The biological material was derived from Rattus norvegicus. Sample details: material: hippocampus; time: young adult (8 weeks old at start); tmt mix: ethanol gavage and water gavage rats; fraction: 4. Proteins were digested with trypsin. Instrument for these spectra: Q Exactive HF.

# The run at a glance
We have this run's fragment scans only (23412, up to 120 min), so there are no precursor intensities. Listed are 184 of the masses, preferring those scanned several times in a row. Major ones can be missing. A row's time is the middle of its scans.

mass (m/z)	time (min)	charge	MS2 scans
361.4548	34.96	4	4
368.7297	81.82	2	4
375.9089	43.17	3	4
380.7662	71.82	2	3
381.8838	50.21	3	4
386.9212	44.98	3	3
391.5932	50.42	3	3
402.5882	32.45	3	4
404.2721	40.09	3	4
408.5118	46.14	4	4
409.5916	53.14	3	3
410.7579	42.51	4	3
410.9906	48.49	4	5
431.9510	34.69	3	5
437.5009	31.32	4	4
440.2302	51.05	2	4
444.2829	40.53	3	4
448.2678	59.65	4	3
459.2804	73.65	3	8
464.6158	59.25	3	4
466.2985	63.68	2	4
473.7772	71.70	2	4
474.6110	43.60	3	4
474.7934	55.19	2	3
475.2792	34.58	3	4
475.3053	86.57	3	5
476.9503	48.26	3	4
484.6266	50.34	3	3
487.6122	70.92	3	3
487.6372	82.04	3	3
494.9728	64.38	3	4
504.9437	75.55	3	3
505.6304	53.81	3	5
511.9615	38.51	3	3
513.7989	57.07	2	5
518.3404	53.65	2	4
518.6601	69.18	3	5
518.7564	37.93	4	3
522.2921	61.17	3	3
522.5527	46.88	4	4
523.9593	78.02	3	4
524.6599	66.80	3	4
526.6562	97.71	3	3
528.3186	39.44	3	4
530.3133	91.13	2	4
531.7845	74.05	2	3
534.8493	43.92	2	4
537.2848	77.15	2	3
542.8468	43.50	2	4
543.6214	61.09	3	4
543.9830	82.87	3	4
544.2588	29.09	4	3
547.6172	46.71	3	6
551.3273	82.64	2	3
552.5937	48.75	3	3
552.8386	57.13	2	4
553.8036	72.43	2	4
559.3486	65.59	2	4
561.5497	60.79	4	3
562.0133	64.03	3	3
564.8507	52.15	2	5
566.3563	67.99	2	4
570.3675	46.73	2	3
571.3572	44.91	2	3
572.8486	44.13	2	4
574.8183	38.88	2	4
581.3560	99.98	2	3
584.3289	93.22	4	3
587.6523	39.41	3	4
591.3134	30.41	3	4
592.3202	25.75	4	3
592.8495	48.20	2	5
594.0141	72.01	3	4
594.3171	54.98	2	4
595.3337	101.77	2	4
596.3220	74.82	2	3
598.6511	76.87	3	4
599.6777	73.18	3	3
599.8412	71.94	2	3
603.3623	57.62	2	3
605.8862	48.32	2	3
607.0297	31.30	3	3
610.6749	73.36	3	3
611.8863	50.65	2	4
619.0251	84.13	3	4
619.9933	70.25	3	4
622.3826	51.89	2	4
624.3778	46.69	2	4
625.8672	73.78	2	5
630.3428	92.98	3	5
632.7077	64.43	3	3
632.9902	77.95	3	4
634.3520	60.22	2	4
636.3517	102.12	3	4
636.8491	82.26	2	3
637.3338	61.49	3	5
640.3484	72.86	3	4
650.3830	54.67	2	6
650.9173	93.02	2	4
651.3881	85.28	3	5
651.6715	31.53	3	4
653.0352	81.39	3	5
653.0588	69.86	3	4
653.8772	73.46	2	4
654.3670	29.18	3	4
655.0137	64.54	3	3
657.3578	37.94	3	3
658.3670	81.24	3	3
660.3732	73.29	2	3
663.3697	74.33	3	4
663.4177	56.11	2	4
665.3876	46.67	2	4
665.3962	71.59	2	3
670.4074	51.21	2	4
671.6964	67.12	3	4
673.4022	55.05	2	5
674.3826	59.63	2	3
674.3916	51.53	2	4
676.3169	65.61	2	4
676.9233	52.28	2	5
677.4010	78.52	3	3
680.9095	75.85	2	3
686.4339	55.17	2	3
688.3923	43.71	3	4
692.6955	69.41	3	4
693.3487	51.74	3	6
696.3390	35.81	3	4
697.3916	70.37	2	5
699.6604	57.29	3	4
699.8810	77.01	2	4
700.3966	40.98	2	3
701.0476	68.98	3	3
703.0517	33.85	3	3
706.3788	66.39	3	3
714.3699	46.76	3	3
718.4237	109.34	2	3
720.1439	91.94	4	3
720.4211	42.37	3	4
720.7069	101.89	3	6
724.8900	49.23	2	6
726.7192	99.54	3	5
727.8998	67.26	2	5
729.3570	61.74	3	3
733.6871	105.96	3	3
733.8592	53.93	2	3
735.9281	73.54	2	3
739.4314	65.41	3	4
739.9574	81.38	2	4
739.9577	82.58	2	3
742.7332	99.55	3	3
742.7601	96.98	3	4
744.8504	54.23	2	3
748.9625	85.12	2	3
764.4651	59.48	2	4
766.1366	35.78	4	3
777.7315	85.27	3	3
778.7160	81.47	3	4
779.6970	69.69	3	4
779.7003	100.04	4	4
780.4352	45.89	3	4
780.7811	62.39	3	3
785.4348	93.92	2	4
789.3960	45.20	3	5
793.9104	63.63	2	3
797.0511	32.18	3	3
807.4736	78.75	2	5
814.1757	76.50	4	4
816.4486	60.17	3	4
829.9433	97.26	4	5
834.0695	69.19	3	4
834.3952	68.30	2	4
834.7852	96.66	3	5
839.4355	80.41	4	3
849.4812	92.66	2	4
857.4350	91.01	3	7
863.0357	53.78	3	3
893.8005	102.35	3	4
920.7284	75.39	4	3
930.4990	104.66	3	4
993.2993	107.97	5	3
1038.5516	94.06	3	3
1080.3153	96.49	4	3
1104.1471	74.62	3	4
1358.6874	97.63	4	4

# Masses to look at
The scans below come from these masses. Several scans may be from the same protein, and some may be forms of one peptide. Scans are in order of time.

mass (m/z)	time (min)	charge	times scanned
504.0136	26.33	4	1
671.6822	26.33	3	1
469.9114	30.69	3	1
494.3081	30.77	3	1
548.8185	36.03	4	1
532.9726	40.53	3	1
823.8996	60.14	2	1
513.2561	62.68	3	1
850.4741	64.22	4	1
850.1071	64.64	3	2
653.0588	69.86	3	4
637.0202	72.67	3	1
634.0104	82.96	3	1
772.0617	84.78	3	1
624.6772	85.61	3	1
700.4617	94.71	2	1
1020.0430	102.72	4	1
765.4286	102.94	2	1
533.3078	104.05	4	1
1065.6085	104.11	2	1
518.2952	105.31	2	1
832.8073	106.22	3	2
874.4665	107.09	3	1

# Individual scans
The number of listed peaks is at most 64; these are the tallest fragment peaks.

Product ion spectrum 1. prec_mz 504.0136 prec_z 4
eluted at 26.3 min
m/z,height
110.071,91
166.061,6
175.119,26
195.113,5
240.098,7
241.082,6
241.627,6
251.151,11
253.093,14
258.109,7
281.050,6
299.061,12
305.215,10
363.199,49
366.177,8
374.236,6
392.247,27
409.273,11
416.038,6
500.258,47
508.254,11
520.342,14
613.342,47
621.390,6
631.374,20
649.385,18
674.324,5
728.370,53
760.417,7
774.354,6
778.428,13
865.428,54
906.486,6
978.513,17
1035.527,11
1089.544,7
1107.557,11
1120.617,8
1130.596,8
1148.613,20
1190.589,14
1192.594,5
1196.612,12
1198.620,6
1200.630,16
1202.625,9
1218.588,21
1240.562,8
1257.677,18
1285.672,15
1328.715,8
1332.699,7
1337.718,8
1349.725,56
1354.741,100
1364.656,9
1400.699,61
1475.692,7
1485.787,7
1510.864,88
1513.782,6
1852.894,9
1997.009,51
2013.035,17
Peptide matches: {"SK(tmtpro)EEQELHDIHSTR": "99%"}
Protein: Neuronal membrane glycoprotein M6-a (Gpm6a, Q812E9)
Ion assignments: 175.119 -> y1, 363.199 -> y3, 500.258 -> y4, 613.342 -> y5, 728.370 -> y6, 865.428 -> y7, 978.513 -> y8, 1107.557 -> y9, 1364.656 -> y11, 520.342 -> b2, 649.385 -> b3, 778.428 -> b4, 906.486 -> b5, 1035.527 -> b6, 1148.613 -> b7, 1285.672 -> b8, 1400.699 -> b9, 1513.782 -> b10, 241.627 -> y4-18^2+, 1089.544 -> y9-18, 1218.588 -> y10-17, 674.324 -> y11-17^2+, 1475.692 -> y12-18, 631.374 -> b3-18, 760.417 -> b4-18, 1130.596 -> b7-18, 621.390 -> a3, 1120.617 -> a7, 1257.677 -> a8, 1485.787 -> a10, 2013.035 -> precursor, 240.098 -> int(EQ-18), 251.151 -> int(LH), 253.093 -> int(HD), 258.109 -> int(EQ), 366.177 -> int(LHD), 508.254 -> int(QELH), 110.071 -> H immonium, 305.215 -> tag ion

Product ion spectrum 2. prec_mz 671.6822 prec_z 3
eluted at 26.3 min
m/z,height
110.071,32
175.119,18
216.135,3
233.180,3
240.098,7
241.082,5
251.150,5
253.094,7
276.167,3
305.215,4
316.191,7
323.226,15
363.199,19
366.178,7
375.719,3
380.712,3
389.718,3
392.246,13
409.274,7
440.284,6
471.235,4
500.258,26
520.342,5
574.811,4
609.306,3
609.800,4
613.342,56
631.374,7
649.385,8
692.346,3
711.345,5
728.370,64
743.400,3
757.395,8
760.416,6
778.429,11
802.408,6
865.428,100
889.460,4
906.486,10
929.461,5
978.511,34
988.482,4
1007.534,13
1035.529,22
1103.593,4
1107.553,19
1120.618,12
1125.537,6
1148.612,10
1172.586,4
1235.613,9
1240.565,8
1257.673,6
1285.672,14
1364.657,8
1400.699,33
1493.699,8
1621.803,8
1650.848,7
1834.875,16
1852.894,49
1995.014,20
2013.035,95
The same neutral mass as scan 1, at another charge and at about the same time. The peaks in common include that scan's y3, y4, y5, y6, y7, y8, y9 and y11.
Peptide matches: {"SK(tmtpro)EEQELHDIHSTR": "99%"}
Protein: Neuronal membrane glycoprotein M6-a (Gpm6a, Q812E9)
Ion assignments: 175.119 -> y1, 276.167 -> y2, 363.199 -> y3, 500.258 -> y4, 613.342 -> y5, 728.370 -> y6, 865.428 -> y7, 978.511 -> y8, 1107.553 -> y9, 1235.613 -> y10, 1364.657 -> y11, 1493.699 -> y12, 520.342 -> b2, 649.385 -> b3, 778.429 -> b4, 389.718 -> b4^2+, 906.486 -> b5, 1035.529 -> b6, 1148.612 -> b7, 574.811 -> b7^2+, 1285.672 -> b8, 1400.699 -> b9, 757.395 -> b10^2+, 1650.848 -> b11, 711.345 -> y6-17, 609.306 -> y10-18^2+, 609.800 -> y10-17^2+, 631.374 -> b3-18, 316.191 -> b3-18^2+, 760.416 -> b4-18, 380.712 -> b4-18^2+, 889.460 -> b5-17, 692.346 -> b9-17^2+, 1007.534 -> a6, 1120.618 -> a7, 1257.673 -> a8, 2013.035 -> precursor, 251.150 -> int(LH), 253.094 -> int(HD), 366.178 -> int(LHD), 110.071 -> H immonium, 305.215 -> tag ion

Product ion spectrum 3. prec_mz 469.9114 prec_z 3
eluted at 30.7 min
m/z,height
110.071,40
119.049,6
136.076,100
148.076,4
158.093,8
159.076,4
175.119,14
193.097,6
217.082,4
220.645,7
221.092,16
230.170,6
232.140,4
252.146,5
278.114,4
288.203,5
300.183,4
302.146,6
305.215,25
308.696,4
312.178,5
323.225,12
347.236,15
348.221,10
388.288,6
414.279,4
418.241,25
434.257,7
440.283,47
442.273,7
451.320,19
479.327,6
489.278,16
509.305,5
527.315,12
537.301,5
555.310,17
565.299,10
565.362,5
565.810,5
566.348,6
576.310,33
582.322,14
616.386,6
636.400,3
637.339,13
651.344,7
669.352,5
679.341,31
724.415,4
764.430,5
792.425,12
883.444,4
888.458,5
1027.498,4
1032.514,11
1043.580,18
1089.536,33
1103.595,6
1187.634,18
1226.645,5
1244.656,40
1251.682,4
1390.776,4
Peptide matches: {"(tmtpro)-YGGSYSAVSGR": "99%"}
Protein: Calcium-activated potassium channel subunit alpha-1 (Kcnma1, Q62976)
Ion assignments: 175.119 -> y1, 232.140 -> y2, 418.241 -> y4, 489.278 -> y5, 576.310 -> y6, 582.322 -> b3, 669.352 -> b4, 158.093 -> y1-17, 302.146 -> y3-17, 651.344 -> b4-18, 440.283 -> a1, 136.076 -> Y immonium, 305.215 -> tag ion

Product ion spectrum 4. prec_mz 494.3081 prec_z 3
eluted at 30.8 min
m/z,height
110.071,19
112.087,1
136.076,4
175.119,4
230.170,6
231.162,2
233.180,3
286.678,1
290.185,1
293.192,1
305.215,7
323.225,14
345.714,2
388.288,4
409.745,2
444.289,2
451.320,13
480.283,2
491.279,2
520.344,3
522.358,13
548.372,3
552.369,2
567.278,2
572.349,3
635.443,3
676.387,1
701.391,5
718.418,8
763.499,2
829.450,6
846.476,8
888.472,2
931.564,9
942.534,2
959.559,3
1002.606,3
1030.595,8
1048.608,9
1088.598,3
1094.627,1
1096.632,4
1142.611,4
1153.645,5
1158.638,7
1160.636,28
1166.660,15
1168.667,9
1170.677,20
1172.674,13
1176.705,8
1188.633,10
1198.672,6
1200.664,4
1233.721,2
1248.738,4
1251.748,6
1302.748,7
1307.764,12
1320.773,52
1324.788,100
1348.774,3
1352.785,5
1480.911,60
Peptide matches: {"(tmtpro)-RQEQIAK(tmtpro)": "90%"}
Protein: Small ribosomal subunit protein eS6 (Rps6, P62755)
Ion assignments: 451.320 -> y1, 522.358 -> y2, 635.443 -> y3, 763.499 -> y4, 231.162 -> b1^2+, 718.418 -> b3, 846.476 -> b4, 959.559 -> b5, 480.283 -> b5^2+, 1030.595 -> b6, 572.349 -> b2-17, 286.678 -> b2-17^2+, 701.391 -> b3-17, 829.450 -> b4-17, 942.534 -> b5-17, 931.564 -> a5, 1002.606 -> a6, 1480.911 -> precursor, 112.087 -> R-17 immonium, 305.215 -> tag ion

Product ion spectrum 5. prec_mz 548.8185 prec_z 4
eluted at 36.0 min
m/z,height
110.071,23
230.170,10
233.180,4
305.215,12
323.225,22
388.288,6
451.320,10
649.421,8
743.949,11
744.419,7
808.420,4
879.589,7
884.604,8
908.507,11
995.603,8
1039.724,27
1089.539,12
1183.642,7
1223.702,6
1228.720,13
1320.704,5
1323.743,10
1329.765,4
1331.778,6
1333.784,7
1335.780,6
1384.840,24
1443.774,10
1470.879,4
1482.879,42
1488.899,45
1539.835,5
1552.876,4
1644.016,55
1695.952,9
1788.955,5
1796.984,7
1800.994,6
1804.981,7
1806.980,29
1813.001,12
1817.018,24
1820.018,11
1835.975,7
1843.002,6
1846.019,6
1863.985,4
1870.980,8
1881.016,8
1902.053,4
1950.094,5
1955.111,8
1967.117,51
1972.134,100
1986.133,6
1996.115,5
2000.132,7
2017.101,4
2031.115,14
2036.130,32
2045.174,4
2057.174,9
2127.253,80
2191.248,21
Peptide matches: {"(tmtpro)-M(ox)LQDTEDK(tmtpro)RK(tmtpro)": "90%"}
Protein: Actin-binding protein WASF1 (Wasf1, Q5BJU7)
Ion assignments: 451.320 -> y1, 1039.724 -> y3, 1384.840 -> y6, 808.420 -> b4, 744.419 -> b4-64, 1089.539 -> b7-64, 305.215 -> tag ion

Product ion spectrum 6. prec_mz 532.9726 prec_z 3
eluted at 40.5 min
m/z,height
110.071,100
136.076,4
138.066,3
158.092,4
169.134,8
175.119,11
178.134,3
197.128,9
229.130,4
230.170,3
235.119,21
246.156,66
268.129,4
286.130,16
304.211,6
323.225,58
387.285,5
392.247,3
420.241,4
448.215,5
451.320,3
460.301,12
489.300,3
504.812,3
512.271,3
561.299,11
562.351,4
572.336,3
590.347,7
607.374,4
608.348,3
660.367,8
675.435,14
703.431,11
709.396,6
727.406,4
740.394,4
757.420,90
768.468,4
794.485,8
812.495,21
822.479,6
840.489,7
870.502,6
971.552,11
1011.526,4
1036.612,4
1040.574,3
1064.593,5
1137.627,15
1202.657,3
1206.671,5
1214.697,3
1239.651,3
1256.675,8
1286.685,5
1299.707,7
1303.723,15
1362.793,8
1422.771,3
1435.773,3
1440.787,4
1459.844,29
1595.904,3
Peptide matches: {"(tmtpro)-HPSTLPVISDAR": "99%"}
Protein: Actin-binding protein WASF1 (Wasf1, Q5BJU7)
Ion assignments: 175.119 -> y1, 246.156 -> y2, 448.215 -> y4, 561.299 -> y5, 660.367 -> y6, 757.420 -> y7, 870.502 -> y8, 971.552 -> y9, 727.406 -> b4, 840.489 -> b5, 1036.612 -> b7, 158.092 -> y1-17, 229.130 -> y2-17, 740.394 -> y7-17, 1040.574 -> y10-18, 1137.627 -> y11-18, 608.348 -> b3-18, 709.396 -> b4-18, 822.479 -> b5-18, 812.495 -> a5, 169.134 -> int(PV-28), 197.128 -> int(PV), 512.271 -> int(PVISD), 110.071 -> H immonium

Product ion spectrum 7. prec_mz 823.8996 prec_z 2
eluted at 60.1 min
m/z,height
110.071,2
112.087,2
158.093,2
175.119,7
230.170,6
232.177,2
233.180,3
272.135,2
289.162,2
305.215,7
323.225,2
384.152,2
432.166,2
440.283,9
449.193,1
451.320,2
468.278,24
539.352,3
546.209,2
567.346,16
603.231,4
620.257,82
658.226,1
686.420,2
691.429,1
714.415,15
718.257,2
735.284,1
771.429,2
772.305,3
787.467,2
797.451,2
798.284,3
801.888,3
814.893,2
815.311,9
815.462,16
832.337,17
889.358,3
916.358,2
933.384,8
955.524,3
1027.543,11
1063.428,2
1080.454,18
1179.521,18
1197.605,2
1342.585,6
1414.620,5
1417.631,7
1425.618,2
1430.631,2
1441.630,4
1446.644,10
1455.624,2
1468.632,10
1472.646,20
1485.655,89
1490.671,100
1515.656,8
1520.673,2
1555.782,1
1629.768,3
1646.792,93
Peptide matches: {"(tmtpro)-YVFTPDGNC(cam)NR": "99%"}
Protein: WD repeat domain phosphoinositide-interacting protein 4 (Wdr45, Q5U2Y0)
Ion assignments: 175.119 -> y1, 289.162 -> y2, 449.193 -> y3, 620.257 -> y5, 735.284 -> y6, 832.337 -> y7, 933.384 -> y8, 1080.454 -> y9, 1179.521 -> y10, 468.278 -> b1, 567.346 -> b2, 714.415 -> b3, 815.462 -> b4, 1027.543 -> b6, 158.093 -> y1-17, 272.135 -> y2-17, 432.166 -> y3-17, 546.209 -> y4-17, 603.231 -> y5-17, 718.257 -> y6-17, 815.311 -> y7-17, 916.358 -> y8-17, 1063.428 -> y9-17, 797.451 -> b4-18, 440.283 -> a1, 539.352 -> a2, 686.420 -> a3, 787.467 -> a4, 814.893 -> precursor-18^2+, 1646.792 -> precursor, 384.152 -> int(PDGN), 658.226 -> int(PDGNC(cam)N), 112.087 -> R-17 immonium, 305.215 -> tag ion

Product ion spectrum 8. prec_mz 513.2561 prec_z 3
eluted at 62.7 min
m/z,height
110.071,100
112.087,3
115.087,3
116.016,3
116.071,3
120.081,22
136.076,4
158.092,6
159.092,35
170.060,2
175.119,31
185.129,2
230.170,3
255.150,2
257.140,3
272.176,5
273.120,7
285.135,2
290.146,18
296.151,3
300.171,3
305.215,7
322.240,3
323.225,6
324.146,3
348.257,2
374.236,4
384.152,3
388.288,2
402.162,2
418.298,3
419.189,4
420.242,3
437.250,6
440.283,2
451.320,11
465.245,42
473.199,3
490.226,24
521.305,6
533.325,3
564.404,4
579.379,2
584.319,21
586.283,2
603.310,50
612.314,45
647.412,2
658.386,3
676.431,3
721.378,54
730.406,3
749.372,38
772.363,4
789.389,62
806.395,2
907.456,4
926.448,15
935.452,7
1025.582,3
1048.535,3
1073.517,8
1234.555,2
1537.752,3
Peptide matches: {"(tmtpro)-C(cam)FHWLAEDR": "99%"}
Protein: E3 ubiquitin-protein ligase synoviolin (Syvn1, A6HZC0)
Ion assignments: 175.119 -> y1, 290.146 -> y2, 419.189 -> y3, 490.226 -> y4, 603.310 -> y5, 789.389 -> y6, 926.448 -> y7, 1073.517 -> y8, 465.245 -> b1, 612.314 -> b2, 749.372 -> b3, 935.452 -> b4, 1048.535 -> b5, 158.092 -> y1-17, 273.120 -> y2-17, 402.162 -> y3-17, 473.199 -> y4-17, 586.283 -> y5-17, 772.363 -> y6-17, 437.250 -> a1, 584.319 -> a2, 721.378 -> a3, 907.456 -> a4, 1537.752 -> precursor, 185.129 -> int(LA), 257.140 -> int(FH-28), 272.176 -> int(WL-28), 285.135 -> int(FH), 296.151 -> int(HW-28), 300.171 -> int(WL), 324.146 -> int(HW), 110.071 -> H immonium, 112.087 -> R-17 immonium, 120.081 -> F immonium, 159.092 -> W immonium, 305.215 -> tag ion

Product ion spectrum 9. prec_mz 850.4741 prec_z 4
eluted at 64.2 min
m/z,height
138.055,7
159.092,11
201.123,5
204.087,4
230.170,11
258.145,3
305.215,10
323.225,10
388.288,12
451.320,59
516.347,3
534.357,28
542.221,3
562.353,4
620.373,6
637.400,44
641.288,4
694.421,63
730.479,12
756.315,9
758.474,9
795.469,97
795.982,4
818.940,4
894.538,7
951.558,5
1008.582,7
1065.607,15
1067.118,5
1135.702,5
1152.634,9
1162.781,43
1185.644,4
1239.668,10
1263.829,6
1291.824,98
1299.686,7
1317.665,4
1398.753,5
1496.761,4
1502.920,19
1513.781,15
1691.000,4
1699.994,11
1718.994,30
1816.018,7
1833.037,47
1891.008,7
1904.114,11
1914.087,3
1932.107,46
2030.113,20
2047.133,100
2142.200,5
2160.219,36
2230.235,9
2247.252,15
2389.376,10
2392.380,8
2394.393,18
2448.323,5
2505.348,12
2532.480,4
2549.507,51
Peptide matches: {"K(tmtpro)TPVK(tmtpro)EPNSENVDISSGGGVTGWK(tmtpro)": "98%"}
Protein: Ras-related protein Rab-10 (Rab10, P35281)
Ion assignments: 451.320 -> y1, 637.400 -> y2, 694.421 -> y3, 795.469 -> y4, 894.538 -> y5, 951.558 -> y6, 1008.582 -> y7, 1065.607 -> y8, 1152.634 -> y9, 1239.668 -> y10, 534.357 -> b2, 730.479 -> b4, 1162.781 -> b5, 1291.824 -> b6, 1502.920 -> b8, 1718.994 -> b10, 1833.037 -> b11, 1932.107 -> b12, 2047.133 -> b13, 2160.219 -> b14, 2247.252 -> b15, 2448.323 -> b18, 2505.348 -> b19, 620.373 -> y2-17, 516.347 -> b2-18, 1816.018 -> b11-17, 1914.087 -> b12-18, 2030.113 -> b13-17, 2142.200 -> b14-18, 2230.235 -> b15-17, 1263.829 -> a6, 1691.000 -> a10, 1904.114 -> a12, 201.123 -> int(IS), 258.145 -> int(GVT), 542.221 -> int(PNSEN), 562.353 -> int(K(tmtpro)E), 641.288 -> int(PNSENV), 758.474 -> int(PVK(tmtpro)E), 159.092 -> W immonium, 305.215 -> tag ion

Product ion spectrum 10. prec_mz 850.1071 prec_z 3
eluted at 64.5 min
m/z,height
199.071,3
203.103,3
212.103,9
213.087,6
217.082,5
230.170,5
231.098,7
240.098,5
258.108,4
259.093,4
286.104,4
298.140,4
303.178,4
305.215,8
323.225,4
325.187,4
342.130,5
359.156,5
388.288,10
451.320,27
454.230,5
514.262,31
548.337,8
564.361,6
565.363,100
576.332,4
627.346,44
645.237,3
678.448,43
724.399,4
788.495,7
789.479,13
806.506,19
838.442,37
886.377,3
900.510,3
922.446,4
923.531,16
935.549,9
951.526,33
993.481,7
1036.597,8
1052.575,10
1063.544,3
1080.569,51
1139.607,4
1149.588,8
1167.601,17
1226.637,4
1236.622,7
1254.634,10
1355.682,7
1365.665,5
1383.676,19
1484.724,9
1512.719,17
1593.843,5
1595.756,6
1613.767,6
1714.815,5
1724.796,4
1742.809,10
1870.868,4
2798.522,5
Peptide matches: {"IREDLPNLESSEETEQINK(tmtpro)": "98%"}
Protein: Vacuolar protein sorting-associated protein 35 (Vps35, A0A8I6AI89)
Ion assignments: 451.320 -> y1, 565.363 -> y2, 678.448 -> y3, 806.506 -> y4, 935.549 -> y5, 1036.597 -> y6, 514.262 -> b4, 627.346 -> b5, 724.399 -> b6, 838.442 -> b7, 951.526 -> b8, 1080.569 -> b9, 1167.601 -> b10, 1254.634 -> b11, 1383.676 -> b12, 1512.719 -> b13, 1613.767 -> b14, 1742.809 -> b15, 1870.868 -> b16, 548.337 -> y2-17, 788.495 -> y4-18, 789.479 -> y4-17, 1063.544 -> b9-17, 1149.588 -> b10-18, 1236.622 -> b11-18, 1365.665 -> b12-18, 1595.756 -> b14-18, 1724.796 -> b15-18, 923.531 -> a8, 1052.575 -> a9, 1139.607 -> a10, 1226.637 -> a11, 1355.682 -> a12, 1484.724 -> a13, 1714.815 -> a15, 199.071 -> int(ES-18), 203.103 -> int(ET-28), 212.103 -> int(PN), 213.087 -> int(ET-18), 217.082 -> int(ES), 231.098 -> int(ET), 240.098 -> int(EQ-18), 258.108 -> int(EQ), 259.093 -> int(EE), 325.187 -> int(LPN), 359.156 -> int(TEQ), 454.230 -> int(PNLE), 305.215 -> tag ion

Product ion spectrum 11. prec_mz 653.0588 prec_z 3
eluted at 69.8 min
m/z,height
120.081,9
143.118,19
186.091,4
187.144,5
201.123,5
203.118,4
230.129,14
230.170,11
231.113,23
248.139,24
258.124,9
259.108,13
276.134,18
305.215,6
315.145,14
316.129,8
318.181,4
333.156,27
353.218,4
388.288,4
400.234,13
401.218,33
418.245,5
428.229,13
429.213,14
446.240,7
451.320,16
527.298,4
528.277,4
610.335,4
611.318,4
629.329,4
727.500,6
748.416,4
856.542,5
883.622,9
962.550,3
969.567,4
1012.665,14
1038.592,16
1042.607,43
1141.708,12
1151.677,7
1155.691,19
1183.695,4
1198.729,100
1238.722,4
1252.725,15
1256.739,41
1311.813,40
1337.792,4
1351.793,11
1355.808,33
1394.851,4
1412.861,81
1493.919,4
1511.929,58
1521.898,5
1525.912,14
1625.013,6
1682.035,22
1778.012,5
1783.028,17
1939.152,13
Peptide matches: {"QFGIVTIGEEK(tmtpro)K(tmtpro)": "99%"}
Protein: Neuronal membrane glycoprotein M6-a (Gpm6a, Q812E9)
Ion assignments: 451.320 -> y1, 883.622 -> y2, 1012.665 -> y3, 1141.708 -> y4, 1198.729 -> y5, 1311.813 -> y6, 1412.861 -> y7, 1511.929 -> y8, 1625.013 -> y9, 1682.035 -> y10, 276.134 -> b2, 333.156 -> b3, 446.240 -> b4, 1394.851 -> y7-18, 1493.919 -> y8-18, 258.124 -> b2-18, 259.108 -> b2-17, 315.145 -> b3-18, 316.129 -> b3-17, 428.229 -> b4-18, 429.213 -> b4-17, 527.298 -> b5-18, 528.277 -> b5-17, 629.329 -> b6-17, 248.139 -> a2, 418.245 -> a4, 201.123 -> int(VT), 318.181 -> int(FGI), 748.416 -> int(GEEK(tmtpro)), 120.081 -> F immonium, 305.215 -> tag ion

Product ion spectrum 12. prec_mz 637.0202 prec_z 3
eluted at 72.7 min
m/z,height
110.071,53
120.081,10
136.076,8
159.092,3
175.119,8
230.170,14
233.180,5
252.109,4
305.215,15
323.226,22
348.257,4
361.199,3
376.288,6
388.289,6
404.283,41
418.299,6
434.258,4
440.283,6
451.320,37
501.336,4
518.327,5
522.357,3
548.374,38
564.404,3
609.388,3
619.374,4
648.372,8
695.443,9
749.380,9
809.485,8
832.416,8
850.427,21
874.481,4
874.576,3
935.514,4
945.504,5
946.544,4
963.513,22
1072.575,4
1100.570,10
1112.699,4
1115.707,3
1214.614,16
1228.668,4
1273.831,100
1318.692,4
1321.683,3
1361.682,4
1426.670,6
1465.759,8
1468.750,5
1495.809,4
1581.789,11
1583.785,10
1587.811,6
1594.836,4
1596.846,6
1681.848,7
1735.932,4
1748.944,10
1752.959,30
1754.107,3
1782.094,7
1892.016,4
Peptide matches: {"(tmtpro)-EWETLHNFPK(tmtpro)": "99%"}
Protein: Calcium-activated potassium channel subunit alpha-1 (Kcnma1, Q62976)
Ion assignments: 451.320 -> y1, 548.374 -> y2, 695.443 -> y3, 809.485 -> y4, 946.544 -> y5, 434.258 -> b1, 749.380 -> b3, 850.427 -> b4, 963.513 -> b5, 1100.570 -> b6, 1214.614 -> b7, 1361.682 -> b8, 832.416 -> b4-18, 945.504 -> b5-18, 935.514 -> a5, 1072.575 -> a6, 110.071 -> H immonium, 120.081 -> F immonium, 159.092 -> W immonium, 305.215 -> tag ion

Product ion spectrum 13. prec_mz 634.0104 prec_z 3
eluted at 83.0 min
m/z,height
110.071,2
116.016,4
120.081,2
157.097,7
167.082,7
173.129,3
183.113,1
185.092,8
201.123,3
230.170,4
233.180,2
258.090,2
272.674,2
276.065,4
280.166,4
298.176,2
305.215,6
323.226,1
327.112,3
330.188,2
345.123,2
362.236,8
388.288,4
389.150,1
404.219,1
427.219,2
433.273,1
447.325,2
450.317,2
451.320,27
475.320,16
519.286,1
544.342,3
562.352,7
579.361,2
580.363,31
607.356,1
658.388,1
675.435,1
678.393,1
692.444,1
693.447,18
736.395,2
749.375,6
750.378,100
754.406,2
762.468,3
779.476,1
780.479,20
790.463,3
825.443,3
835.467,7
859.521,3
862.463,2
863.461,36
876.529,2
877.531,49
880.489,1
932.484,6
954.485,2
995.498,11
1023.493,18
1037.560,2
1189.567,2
Peptide matches: {"(tmtpro)-GLC(cam)DLC(cam)PSLEK(tmtpro)": "99%"}
Protein: WD repeat domain phosphoinositide-interacting protein 4 (Wdr45, Q5U2Y0)
Ion assignments: 451.320 -> y1, 580.363 -> y2, 693.447 -> y3, 780.479 -> y4, 877.531 -> y5, 1037.560 -> y6, 519.286 -> y6^2+, 362.236 -> b1, 475.320 -> b2, 750.378 -> b4, 863.461 -> b5, 1023.493 -> b6, 562.352 -> y2-18, 675.435 -> y3-18, 762.468 -> y4-18, 859.521 -> y5-18, 1189.567 -> b8-18, 447.325 -> a2, 607.356 -> a3, 835.467 -> a5, 995.498 -> a6, 157.097 -> int(PS-28), 167.082 -> int(PS-18), 173.129 -> int(SL-28), 183.113 -> int(SL-18), 185.092 -> int(PS), 201.123 -> int(SL), 258.090 -> int(C(cam)P), 276.065 -> int(C(cam)D), 280.166 -> int(PSL-18), 298.176 -> int(PSL), 327.112 -> int(C(cam)PS-18), 345.123 -> int(C(cam)PS), 389.150 -> int(LC(cam)D), 427.219 -> int(PSLE), 305.215 -> tag ion

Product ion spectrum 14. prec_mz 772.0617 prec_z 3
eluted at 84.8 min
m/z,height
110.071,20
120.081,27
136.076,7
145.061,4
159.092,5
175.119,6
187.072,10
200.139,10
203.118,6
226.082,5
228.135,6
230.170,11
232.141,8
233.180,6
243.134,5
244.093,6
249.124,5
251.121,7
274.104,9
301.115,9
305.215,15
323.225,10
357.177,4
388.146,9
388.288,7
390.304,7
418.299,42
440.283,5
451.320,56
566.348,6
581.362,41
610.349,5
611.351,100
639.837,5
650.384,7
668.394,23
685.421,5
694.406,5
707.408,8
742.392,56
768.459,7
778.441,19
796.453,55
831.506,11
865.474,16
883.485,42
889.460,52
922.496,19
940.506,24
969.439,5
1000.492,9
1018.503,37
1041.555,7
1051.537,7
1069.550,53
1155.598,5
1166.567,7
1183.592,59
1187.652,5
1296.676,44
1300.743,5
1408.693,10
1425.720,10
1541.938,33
Peptide matches: {"(tmtpro)-IYSQSGENIEFMC(cam)K(tmtpro)": "99%"}
Protein: Complement factor H (Cfh, Q91YB6)
Ion assignments: 451.320 -> y1, 611.351 -> y2, 742.392 -> y3, 889.460 -> y4, 1018.503 -> y5, 418.299 -> b1, 581.362 -> b2, 668.394 -> b3, 796.453 -> b4, 883.485 -> b5, 940.506 -> b6, 1069.550 -> b7, 1183.592 -> b8, 1296.676 -> b9, 1425.720 -> b10, 1000.492 -> y5-18, 650.384 -> b3-18, 778.441 -> b4-18, 865.474 -> b5-18, 922.496 -> b6-18, 1051.537 -> b7-18, 1166.567 -> b8-17, 1408.693 -> b10-17, 390.304 -> a1, 768.459 -> a4, 1041.555 -> a7, 1155.598 -> a8, 145.061 -> int(SG), 187.072 -> int(GE), 200.139 -> int(NI-28), 226.082 -> int(EN-18), 228.135 -> int(NI), 243.134 -> int(IE), 244.093 -> int(EN), 274.104 -> int(SGE), 301.115 -> int(GEN), 357.177 -> int(ENI), 388.146 -> int(SGEN), 120.081 -> F immonium, 136.076 -> Y immonium, 305.215 -> tag ion

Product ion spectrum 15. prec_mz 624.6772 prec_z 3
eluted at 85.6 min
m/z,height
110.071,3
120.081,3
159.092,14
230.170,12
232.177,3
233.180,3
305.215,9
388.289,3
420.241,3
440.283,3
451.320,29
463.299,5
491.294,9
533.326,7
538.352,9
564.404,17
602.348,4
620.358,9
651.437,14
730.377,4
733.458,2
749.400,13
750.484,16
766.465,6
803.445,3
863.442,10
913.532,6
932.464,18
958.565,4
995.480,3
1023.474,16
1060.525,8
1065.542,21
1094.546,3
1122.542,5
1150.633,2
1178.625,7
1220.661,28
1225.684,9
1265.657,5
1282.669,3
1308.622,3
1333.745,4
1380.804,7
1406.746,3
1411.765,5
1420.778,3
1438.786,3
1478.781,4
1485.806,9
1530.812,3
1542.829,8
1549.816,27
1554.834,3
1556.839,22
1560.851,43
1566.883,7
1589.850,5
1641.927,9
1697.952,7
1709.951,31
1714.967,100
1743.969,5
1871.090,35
Peptide matches: {"(tmtpro)-DLSENC(cam)VWLK(tmtpro)": "99%"}
Protein: Diaphanous-related formin 2 (Diaph2, A0A8I5ZUN2)
Ion assignments: 451.320 -> y1, 564.404 -> y2, 750.484 -> y3, 420.241 -> b1, 533.326 -> b2, 620.358 -> b3, 749.400 -> b4, 863.442 -> b5, 1023.474 -> b6, 1122.542 -> b7, 1308.622 -> b8, 733.458 -> y3-17, 602.348 -> b3-18, 995.480 -> a6, 1094.546 -> a7, 159.092 -> W immonium, 305.215 -> tag ion

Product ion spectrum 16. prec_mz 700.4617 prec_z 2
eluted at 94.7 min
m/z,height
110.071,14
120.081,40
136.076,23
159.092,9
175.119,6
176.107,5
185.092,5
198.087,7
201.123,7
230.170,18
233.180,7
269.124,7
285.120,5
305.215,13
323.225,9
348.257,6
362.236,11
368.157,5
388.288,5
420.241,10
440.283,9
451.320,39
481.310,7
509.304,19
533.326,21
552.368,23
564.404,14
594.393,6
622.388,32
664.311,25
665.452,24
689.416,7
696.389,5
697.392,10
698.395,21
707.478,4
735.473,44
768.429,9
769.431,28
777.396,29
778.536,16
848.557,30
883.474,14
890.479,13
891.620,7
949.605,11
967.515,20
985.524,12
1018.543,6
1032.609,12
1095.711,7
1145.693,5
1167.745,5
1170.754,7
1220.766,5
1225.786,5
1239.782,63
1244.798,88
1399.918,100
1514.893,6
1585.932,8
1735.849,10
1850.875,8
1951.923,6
Peptide matches: {"(tmtpro)-GFLLLTK(tmtpro)": "99%"}
Protein: Lysosomal-trafficking regulator (Lyst, A0A8I6B436)
Ion assignments: 451.320 -> y1, 552.368 -> y2, 665.452 -> y3, 778.536 -> y4, 891.620 -> y5, 362.236 -> b1, 509.304 -> b2, 622.388 -> b3, 735.473 -> b4, 848.557 -> b5, 949.605 -> b6, 481.310 -> a2, 594.393 -> a3, 707.478 -> a4, 1399.918 -> precursor, 120.081 -> F immonium, 305.215 -> tag ion

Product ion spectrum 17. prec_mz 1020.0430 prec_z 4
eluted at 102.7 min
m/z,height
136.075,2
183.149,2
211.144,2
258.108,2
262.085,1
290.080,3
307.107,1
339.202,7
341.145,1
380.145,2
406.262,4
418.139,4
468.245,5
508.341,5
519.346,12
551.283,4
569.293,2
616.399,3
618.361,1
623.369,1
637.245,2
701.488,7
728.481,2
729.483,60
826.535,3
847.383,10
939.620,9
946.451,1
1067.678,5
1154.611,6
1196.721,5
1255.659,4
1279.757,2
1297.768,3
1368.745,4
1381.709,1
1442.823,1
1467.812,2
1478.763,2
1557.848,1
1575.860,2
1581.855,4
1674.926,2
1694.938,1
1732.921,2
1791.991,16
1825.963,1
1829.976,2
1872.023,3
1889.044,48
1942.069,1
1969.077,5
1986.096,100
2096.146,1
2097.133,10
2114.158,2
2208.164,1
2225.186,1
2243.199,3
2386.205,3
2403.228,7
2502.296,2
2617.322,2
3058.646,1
Peptide matches: {"(tmtpro)-TLPIPLQETYDVC(cam)EQPPPLNVLTPYRDDGK(tmtpro)": "99%"}
Protein: Actin-binding protein WASF1 (Wasf1, Q5BJU7)
Ion assignments: 508.341 -> y2, 623.369 -> y3, 1154.611 -> y7, 1255.659 -> y8, 1368.745 -> y9, 1467.812 -> y10, 1581.855 -> y11, 1694.938 -> y12, 1791.991 -> y13, 1889.044 -> y14, 1986.096 -> y15, 2114.158 -> y16, 2243.199 -> y17, 2403.228 -> y18, 2502.296 -> y19, 2617.322 -> y20, 406.262 -> b1, 519.346 -> b2, 616.399 -> b3, 729.483 -> b4, 826.535 -> b5, 939.620 -> b6, 1067.678 -> b7, 1196.721 -> b8, 1297.768 -> b9, 1575.860 -> b11, 1674.926 -> b12, 569.293 -> y7-17^2+, 1872.023 -> y14-17, 1969.077 -> y15-17, 2096.146 -> y16-18, 2097.133 -> y16-17, 2225.186 -> y17-18, 2386.205 -> y18-17, 1279.757 -> b9-18, 1442.823 -> b10-18, 1557.848 -> b11-18, 701.488 -> a4, 183.149 -> int(LP-28), 211.144 -> int(LP), 258.108 -> int(QE), 262.085 -> int(C(cam)E-28), 290.080 -> int(C(cam)E), 339.202 -> int(PLQ), 380.145 -> int(TYD), 418.139 -> int(C(cam)EQ), 468.245 -> int(PLQE), 618.361 -> int(PPPLNV), 136.075 -> Y immonium

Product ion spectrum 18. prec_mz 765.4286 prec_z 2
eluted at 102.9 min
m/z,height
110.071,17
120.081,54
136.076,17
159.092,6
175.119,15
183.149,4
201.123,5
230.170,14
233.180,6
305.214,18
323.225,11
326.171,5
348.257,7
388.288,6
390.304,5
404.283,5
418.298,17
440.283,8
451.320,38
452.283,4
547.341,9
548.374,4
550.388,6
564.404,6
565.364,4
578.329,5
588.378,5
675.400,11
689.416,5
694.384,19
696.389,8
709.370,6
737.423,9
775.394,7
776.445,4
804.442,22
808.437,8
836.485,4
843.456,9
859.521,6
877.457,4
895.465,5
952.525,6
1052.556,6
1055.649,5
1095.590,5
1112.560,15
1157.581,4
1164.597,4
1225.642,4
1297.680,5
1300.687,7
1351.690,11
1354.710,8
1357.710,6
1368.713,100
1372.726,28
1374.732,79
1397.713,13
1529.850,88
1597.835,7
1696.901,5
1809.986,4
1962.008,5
Peptide matches: {"(tmtpro)-LC(cam)MVSLSLFR": "99%"}
Protein: FHF complex subunit HOOK-interacting protein 1B (Fhip1b, Q66H54)
Ion assignments: 175.119 -> y1, 952.525 -> y8, 1112.560 -> y9, 418.298 -> b1, 578.329 -> b2, 709.370 -> b3, 808.437 -> b4, 895.465 -> b5, 1095.590 -> b7, 877.457 -> b5-18, 390.304 -> a1, 1529.850 -> precursor, 120.081 -> F immonium, 305.214 -> tag ion

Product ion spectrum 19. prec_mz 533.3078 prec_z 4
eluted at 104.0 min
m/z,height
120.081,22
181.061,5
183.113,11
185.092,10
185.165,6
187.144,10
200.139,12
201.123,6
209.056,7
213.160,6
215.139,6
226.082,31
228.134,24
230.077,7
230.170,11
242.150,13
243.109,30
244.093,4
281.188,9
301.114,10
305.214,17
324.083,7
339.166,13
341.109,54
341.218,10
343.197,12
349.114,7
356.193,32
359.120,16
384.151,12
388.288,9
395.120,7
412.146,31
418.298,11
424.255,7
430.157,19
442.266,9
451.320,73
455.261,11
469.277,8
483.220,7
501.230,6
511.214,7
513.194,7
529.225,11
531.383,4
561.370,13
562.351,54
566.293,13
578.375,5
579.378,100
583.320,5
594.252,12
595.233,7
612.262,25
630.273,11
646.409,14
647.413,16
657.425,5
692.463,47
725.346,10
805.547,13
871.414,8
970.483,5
Peptide matches: {"ENDAVTIQVLNQLIQK(tmtpro)": "99%"}
Protein: Vacuolar protein sorting-associated protein 35 (Vps35, A0A8I6AI89)
Ion assignments: 451.320 -> y1, 579.378 -> y2, 692.463 -> y3, 805.547 -> y4, 244.093 -> b2, 359.120 -> b3, 430.157 -> b4, 529.225 -> b5, 630.273 -> b6, 871.414 -> b8, 970.483 -> b9, 561.370 -> y2-18, 562.351 -> y2-17, 226.082 -> b2-18, 341.109 -> b3-18, 412.146 -> b4-18, 511.214 -> b5-18, 612.262 -> b6-18, 725.346 -> b7-18, 501.230 -> a5, 183.113 -> int(VT-18), 185.165 -> int(VL-28), 187.144 -> int(TI-28), 200.139 -> int(QV-28), 201.123 -> int(VT), 213.160 -> int(VL), 215.139 -> int(TI), 228.134 -> int(QV), 230.077 -> int(ND), 242.150 -> int(IQ), 243.109 -> int(NQ), 301.114 -> int(NDA), 341.218 -> int(IQV), 343.197 -> int(TIQ), 356.193 -> int(LNQ), 442.266 -> int(VTIQ), 455.261 -> int(QVLN), 469.277 -> int(LNQL), 305.214 -> tag ion

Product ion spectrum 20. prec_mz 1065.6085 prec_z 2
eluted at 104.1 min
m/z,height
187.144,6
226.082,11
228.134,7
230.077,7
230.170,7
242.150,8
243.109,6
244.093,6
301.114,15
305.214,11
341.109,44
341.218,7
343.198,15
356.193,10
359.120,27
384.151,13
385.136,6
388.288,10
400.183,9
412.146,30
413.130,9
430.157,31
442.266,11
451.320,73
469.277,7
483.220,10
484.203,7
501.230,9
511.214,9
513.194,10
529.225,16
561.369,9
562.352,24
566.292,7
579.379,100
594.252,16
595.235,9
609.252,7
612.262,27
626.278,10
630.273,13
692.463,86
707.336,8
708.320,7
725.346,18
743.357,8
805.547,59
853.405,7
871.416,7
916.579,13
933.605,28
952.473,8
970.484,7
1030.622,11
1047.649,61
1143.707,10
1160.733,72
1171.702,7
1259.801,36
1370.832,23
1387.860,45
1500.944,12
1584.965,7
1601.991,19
The same neutral mass as scan 19, at another charge and at about the same time. Recurring here: scan 19's b5, b6, b8, b9, y1, y2, y3 and y4.
Peptide matches: {"ENDAVTIQVLNQLIQK(tmtpro)": "99%"}
Protein: Vacuolar protein sorting-associated protein 35 (Vps35, A0A8I6AI89)
Ion assignments: 451.320 -> y1, 579.379 -> y2, 692.463 -> y3, 805.547 -> y4, 933.605 -> y5, 1047.649 -> y6, 1160.733 -> y7, 1259.801 -> y8, 1387.860 -> y9, 1500.944 -> y10, 1601.991 -> y11, 244.093 -> b2, 359.120 -> b3, 430.157 -> b4, 529.225 -> b5, 630.273 -> b6, 743.357 -> b7, 871.416 -> b8, 970.484 -> b9, 561.369 -> y2-18, 562.352 -> y2-17, 916.579 -> y5-17, 1030.622 -> y6-17, 1143.707 -> y7-17, 1370.832 -> y9-17, 1584.965 -> y11-17, 226.082 -> b2-18, 341.109 -> b3-18, 412.146 -> b4-18, 413.130 -> b4-17, 511.214 -> b5-18, 612.262 -> b6-18, 725.346 -> b7-18, 853.405 -> b8-18, 952.473 -> b9-18, 501.230 -> a5, 228.134 -> int(QV), 230.077 -> int(ND), 242.150 -> int(IQ), 243.109 -> int(NQ), 301.114 -> int(NDA), 341.218 -> int(IQV), 343.198 -> int(TIQ), 356.193 -> int(LNQ), 400.183 -> int(NDAV), 442.266 -> int(VTIQ), 469.277 -> int(LNQL), 305.214 -> tag ion

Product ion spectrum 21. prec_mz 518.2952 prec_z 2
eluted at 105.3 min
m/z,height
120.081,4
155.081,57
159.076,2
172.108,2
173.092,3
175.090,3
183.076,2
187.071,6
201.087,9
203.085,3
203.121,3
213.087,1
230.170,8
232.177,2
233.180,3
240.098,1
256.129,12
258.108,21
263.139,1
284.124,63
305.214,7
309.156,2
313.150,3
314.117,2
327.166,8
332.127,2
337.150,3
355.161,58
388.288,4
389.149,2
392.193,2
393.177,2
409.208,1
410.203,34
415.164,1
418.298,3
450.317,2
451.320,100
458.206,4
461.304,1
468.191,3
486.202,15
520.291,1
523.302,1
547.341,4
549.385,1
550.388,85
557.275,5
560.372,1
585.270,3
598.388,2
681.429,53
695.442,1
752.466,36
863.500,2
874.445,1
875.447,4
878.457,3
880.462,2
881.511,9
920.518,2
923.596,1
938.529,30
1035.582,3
Peptide matches: no confident match

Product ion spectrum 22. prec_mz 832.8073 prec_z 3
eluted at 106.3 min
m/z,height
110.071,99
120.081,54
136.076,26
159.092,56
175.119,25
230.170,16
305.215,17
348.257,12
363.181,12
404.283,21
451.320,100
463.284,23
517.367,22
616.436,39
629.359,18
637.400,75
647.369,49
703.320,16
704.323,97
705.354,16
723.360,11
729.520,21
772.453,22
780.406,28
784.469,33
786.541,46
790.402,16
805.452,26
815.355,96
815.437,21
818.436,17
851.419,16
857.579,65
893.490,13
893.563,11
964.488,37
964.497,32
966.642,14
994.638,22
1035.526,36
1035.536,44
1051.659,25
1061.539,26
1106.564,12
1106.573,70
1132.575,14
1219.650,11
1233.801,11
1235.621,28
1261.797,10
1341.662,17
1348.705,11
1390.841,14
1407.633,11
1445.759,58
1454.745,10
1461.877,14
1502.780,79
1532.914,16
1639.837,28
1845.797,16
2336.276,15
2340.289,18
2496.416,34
Peptide matches: {"(tmtpro)-VLVIGAHGPLEAALQC(cam)LFQR": "99%"}
Protein: Monofunctional C1-tetrahydrofolate synthase, mitochondrial (Mthfd1l, B2GUZ3)
Ion assignments: 175.119 -> y1, 723.360 -> y5, 851.419 -> y6, 964.497 -> y7, 1035.536 -> y8, 1106.573 -> y9, 1235.621 -> y10, 1348.705 -> y11, 1445.759 -> y12, 1502.780 -> y13, 1639.837 -> y14, 404.283 -> b1, 517.367 -> b2, 616.436 -> b3, 729.520 -> b4, 786.541 -> b5, 857.579 -> b6, 994.638 -> b7, 1051.659 -> b8, 1261.797 -> b10, 1390.841 -> b11, 1461.877 -> b12, 1532.914 -> b13, 966.642 -> a7, 1233.801 -> a10, 2496.416 -> precursor, 110.071 -> H immonium, 120.081 -> F immonium, 305.215 -> tag ion

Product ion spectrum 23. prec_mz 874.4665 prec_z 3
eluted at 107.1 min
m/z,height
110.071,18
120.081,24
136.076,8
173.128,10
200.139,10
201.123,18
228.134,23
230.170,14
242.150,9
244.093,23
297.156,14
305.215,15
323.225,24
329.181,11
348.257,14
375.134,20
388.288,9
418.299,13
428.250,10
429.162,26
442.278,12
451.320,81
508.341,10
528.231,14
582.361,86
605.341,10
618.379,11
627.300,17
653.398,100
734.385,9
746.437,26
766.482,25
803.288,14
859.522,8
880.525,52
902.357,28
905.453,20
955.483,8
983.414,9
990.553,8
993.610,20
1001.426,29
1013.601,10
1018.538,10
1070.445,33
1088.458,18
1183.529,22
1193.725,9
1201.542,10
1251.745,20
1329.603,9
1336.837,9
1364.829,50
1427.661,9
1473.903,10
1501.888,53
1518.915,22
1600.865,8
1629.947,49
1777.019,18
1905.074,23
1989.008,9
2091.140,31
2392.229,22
Peptide matches: {"QDMPSEDVVSLQVSLINLAMK(tmtpro)": "99%"}
Protein: Vacuolar protein sorting-associated protein 35 (Vps35, A0A8I6AI89)
Ion assignments: 451.320 -> y1, 582.361 -> y2, 653.398 -> y3, 766.482 -> y4, 880.525 -> y5, 993.610 -> y6, 1193.725 -> y8, 244.093 -> b2, 375.134 -> b3, 803.288 -> b7, 902.357 -> b8, 1001.426 -> b9, 1088.458 -> b10, 1201.542 -> b11, 1329.603 -> b12, 983.414 -> b9-18, 1070.445 -> b10-18, 1183.529 -> b11-18, 173.128 -> int(SL-28), 200.139 -> int(QV-28), 201.123 -> int(SL), 228.134 -> int(QV), 242.150 -> int(LQ), 329.181 -> int(SLQ), 428.250 -> int(VSLQ), 429.162 -> int(PSED), 528.231 -> int(PSEDV), 627.300 -> int(PSEDVV), 305.215 -> tag ion

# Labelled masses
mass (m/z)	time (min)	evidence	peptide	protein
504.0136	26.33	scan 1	SK(tmtpro)EEQELHDIHSTR	Gpm6a
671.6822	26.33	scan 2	SK(tmtpro)EEQELHDIHSTR	Gpm6a
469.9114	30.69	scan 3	(tmtpro)-YGGSYSAVSGR	Kcnma1
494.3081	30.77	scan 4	(tmtpro)-RQEQIAK(tmtpro)	Rps6
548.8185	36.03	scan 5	(tmtpro)-M(ox)LQDTEDK(tmtpro)RK(tmtpro)	Wasf1
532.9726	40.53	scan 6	(tmtpro)-HPSTLPVISDAR	Wasf1
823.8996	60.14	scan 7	(tmtpro)-YVFTPDGNC(cam)NR	Wdr45
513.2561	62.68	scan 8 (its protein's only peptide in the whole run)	(tmtpro)-C(cam)FHWLAEDR	Syvn1 (rests on one peptide)
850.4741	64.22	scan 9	K(tmtpro)TPVK(tmtpro)EPNSENVDISSGGGVTGWK(tmtpro)	Rab10
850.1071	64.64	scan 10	IREDLPNLESSEETEQINK(tmtpro)	Vps35
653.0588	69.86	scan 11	QFGIVTIGEEK(tmtpro)K(tmtpro)	Gpm6a
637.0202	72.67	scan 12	(tmtpro)-EWETLHNFPK(tmtpro)	Kcnma1
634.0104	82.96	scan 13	(tmtpro)-GLC(cam)DLC(cam)PSLEK(tmtpro)	Wdr45
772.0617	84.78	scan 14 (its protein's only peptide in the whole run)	(tmtpro)-IYSQSGENIEFMC(cam)K(tmtpro)	Cfh (rests on one peptide)
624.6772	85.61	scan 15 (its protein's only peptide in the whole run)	(tmtpro)-DLSENC(cam)VWLK(tmtpro)	Diaph2 (rests on one peptide)
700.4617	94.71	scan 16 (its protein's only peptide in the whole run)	(tmtpro)-GFLLLTK(tmtpro)	Lyst (rests on one peptide)
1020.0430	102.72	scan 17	(tmtpro)-TLPIPLQETYDVC(cam)EQPPPLNVLTPYRDDGK(tmtpro)	Wasf1
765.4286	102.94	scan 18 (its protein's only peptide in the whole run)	(tmtpro)-LC(cam)MVSLSLFR	Fhip1b (rests on one peptide)
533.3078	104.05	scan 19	ENDAVTIQVLNQLIQK(tmtpro)	Vps35
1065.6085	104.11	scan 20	ENDAVTIQVLNQLIQK(tmtpro)	Vps35
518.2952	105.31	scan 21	unassigned	-
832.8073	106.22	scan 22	(tmtpro)-VLVIGAHGPLEAALQC(cam)LFQR	Mthfd1l
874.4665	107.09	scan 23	QDMPSEDVVSLQVSLINLAMK(tmtpro)	Vps35

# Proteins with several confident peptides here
- Scans 1, 2 and 11: 2 peptides of Neuronal membrane glycoprotein M6-a (Gpm6a, Q812E9). These scans cover residues 179-190 and 256-269 of its 278 residues.
- Scans 3 and 12: 2 peptides of Calcium-activated potassium channel subunit alpha-1 (Kcnma1, Q62976). These scans cover residues 398-408 and 836-845 of its 1209 residues.
- Scans 5, 6 and 17: 3 peptides of Actin-binding protein WASF1 (Wasf1, Q5BJU7). These scans cover residues 116-145, 165-174 and 487-498 of its 559 residues.
- Scans 7 and 13: 2 peptides of WD repeat domain phosphoinositide-interacting protein 4 (Wdr45, Q5U2Y0). These scans cover residues 146-156 and 284-294 of its 309 residues.
- Scans 10, 19, 20 and 23: 3 peptides of Vacuolar protein sorting-associated protein 35 (Vps35, A0A8I6AI89). These scans cover residues 340-360 and 734-768 of its 796 residues.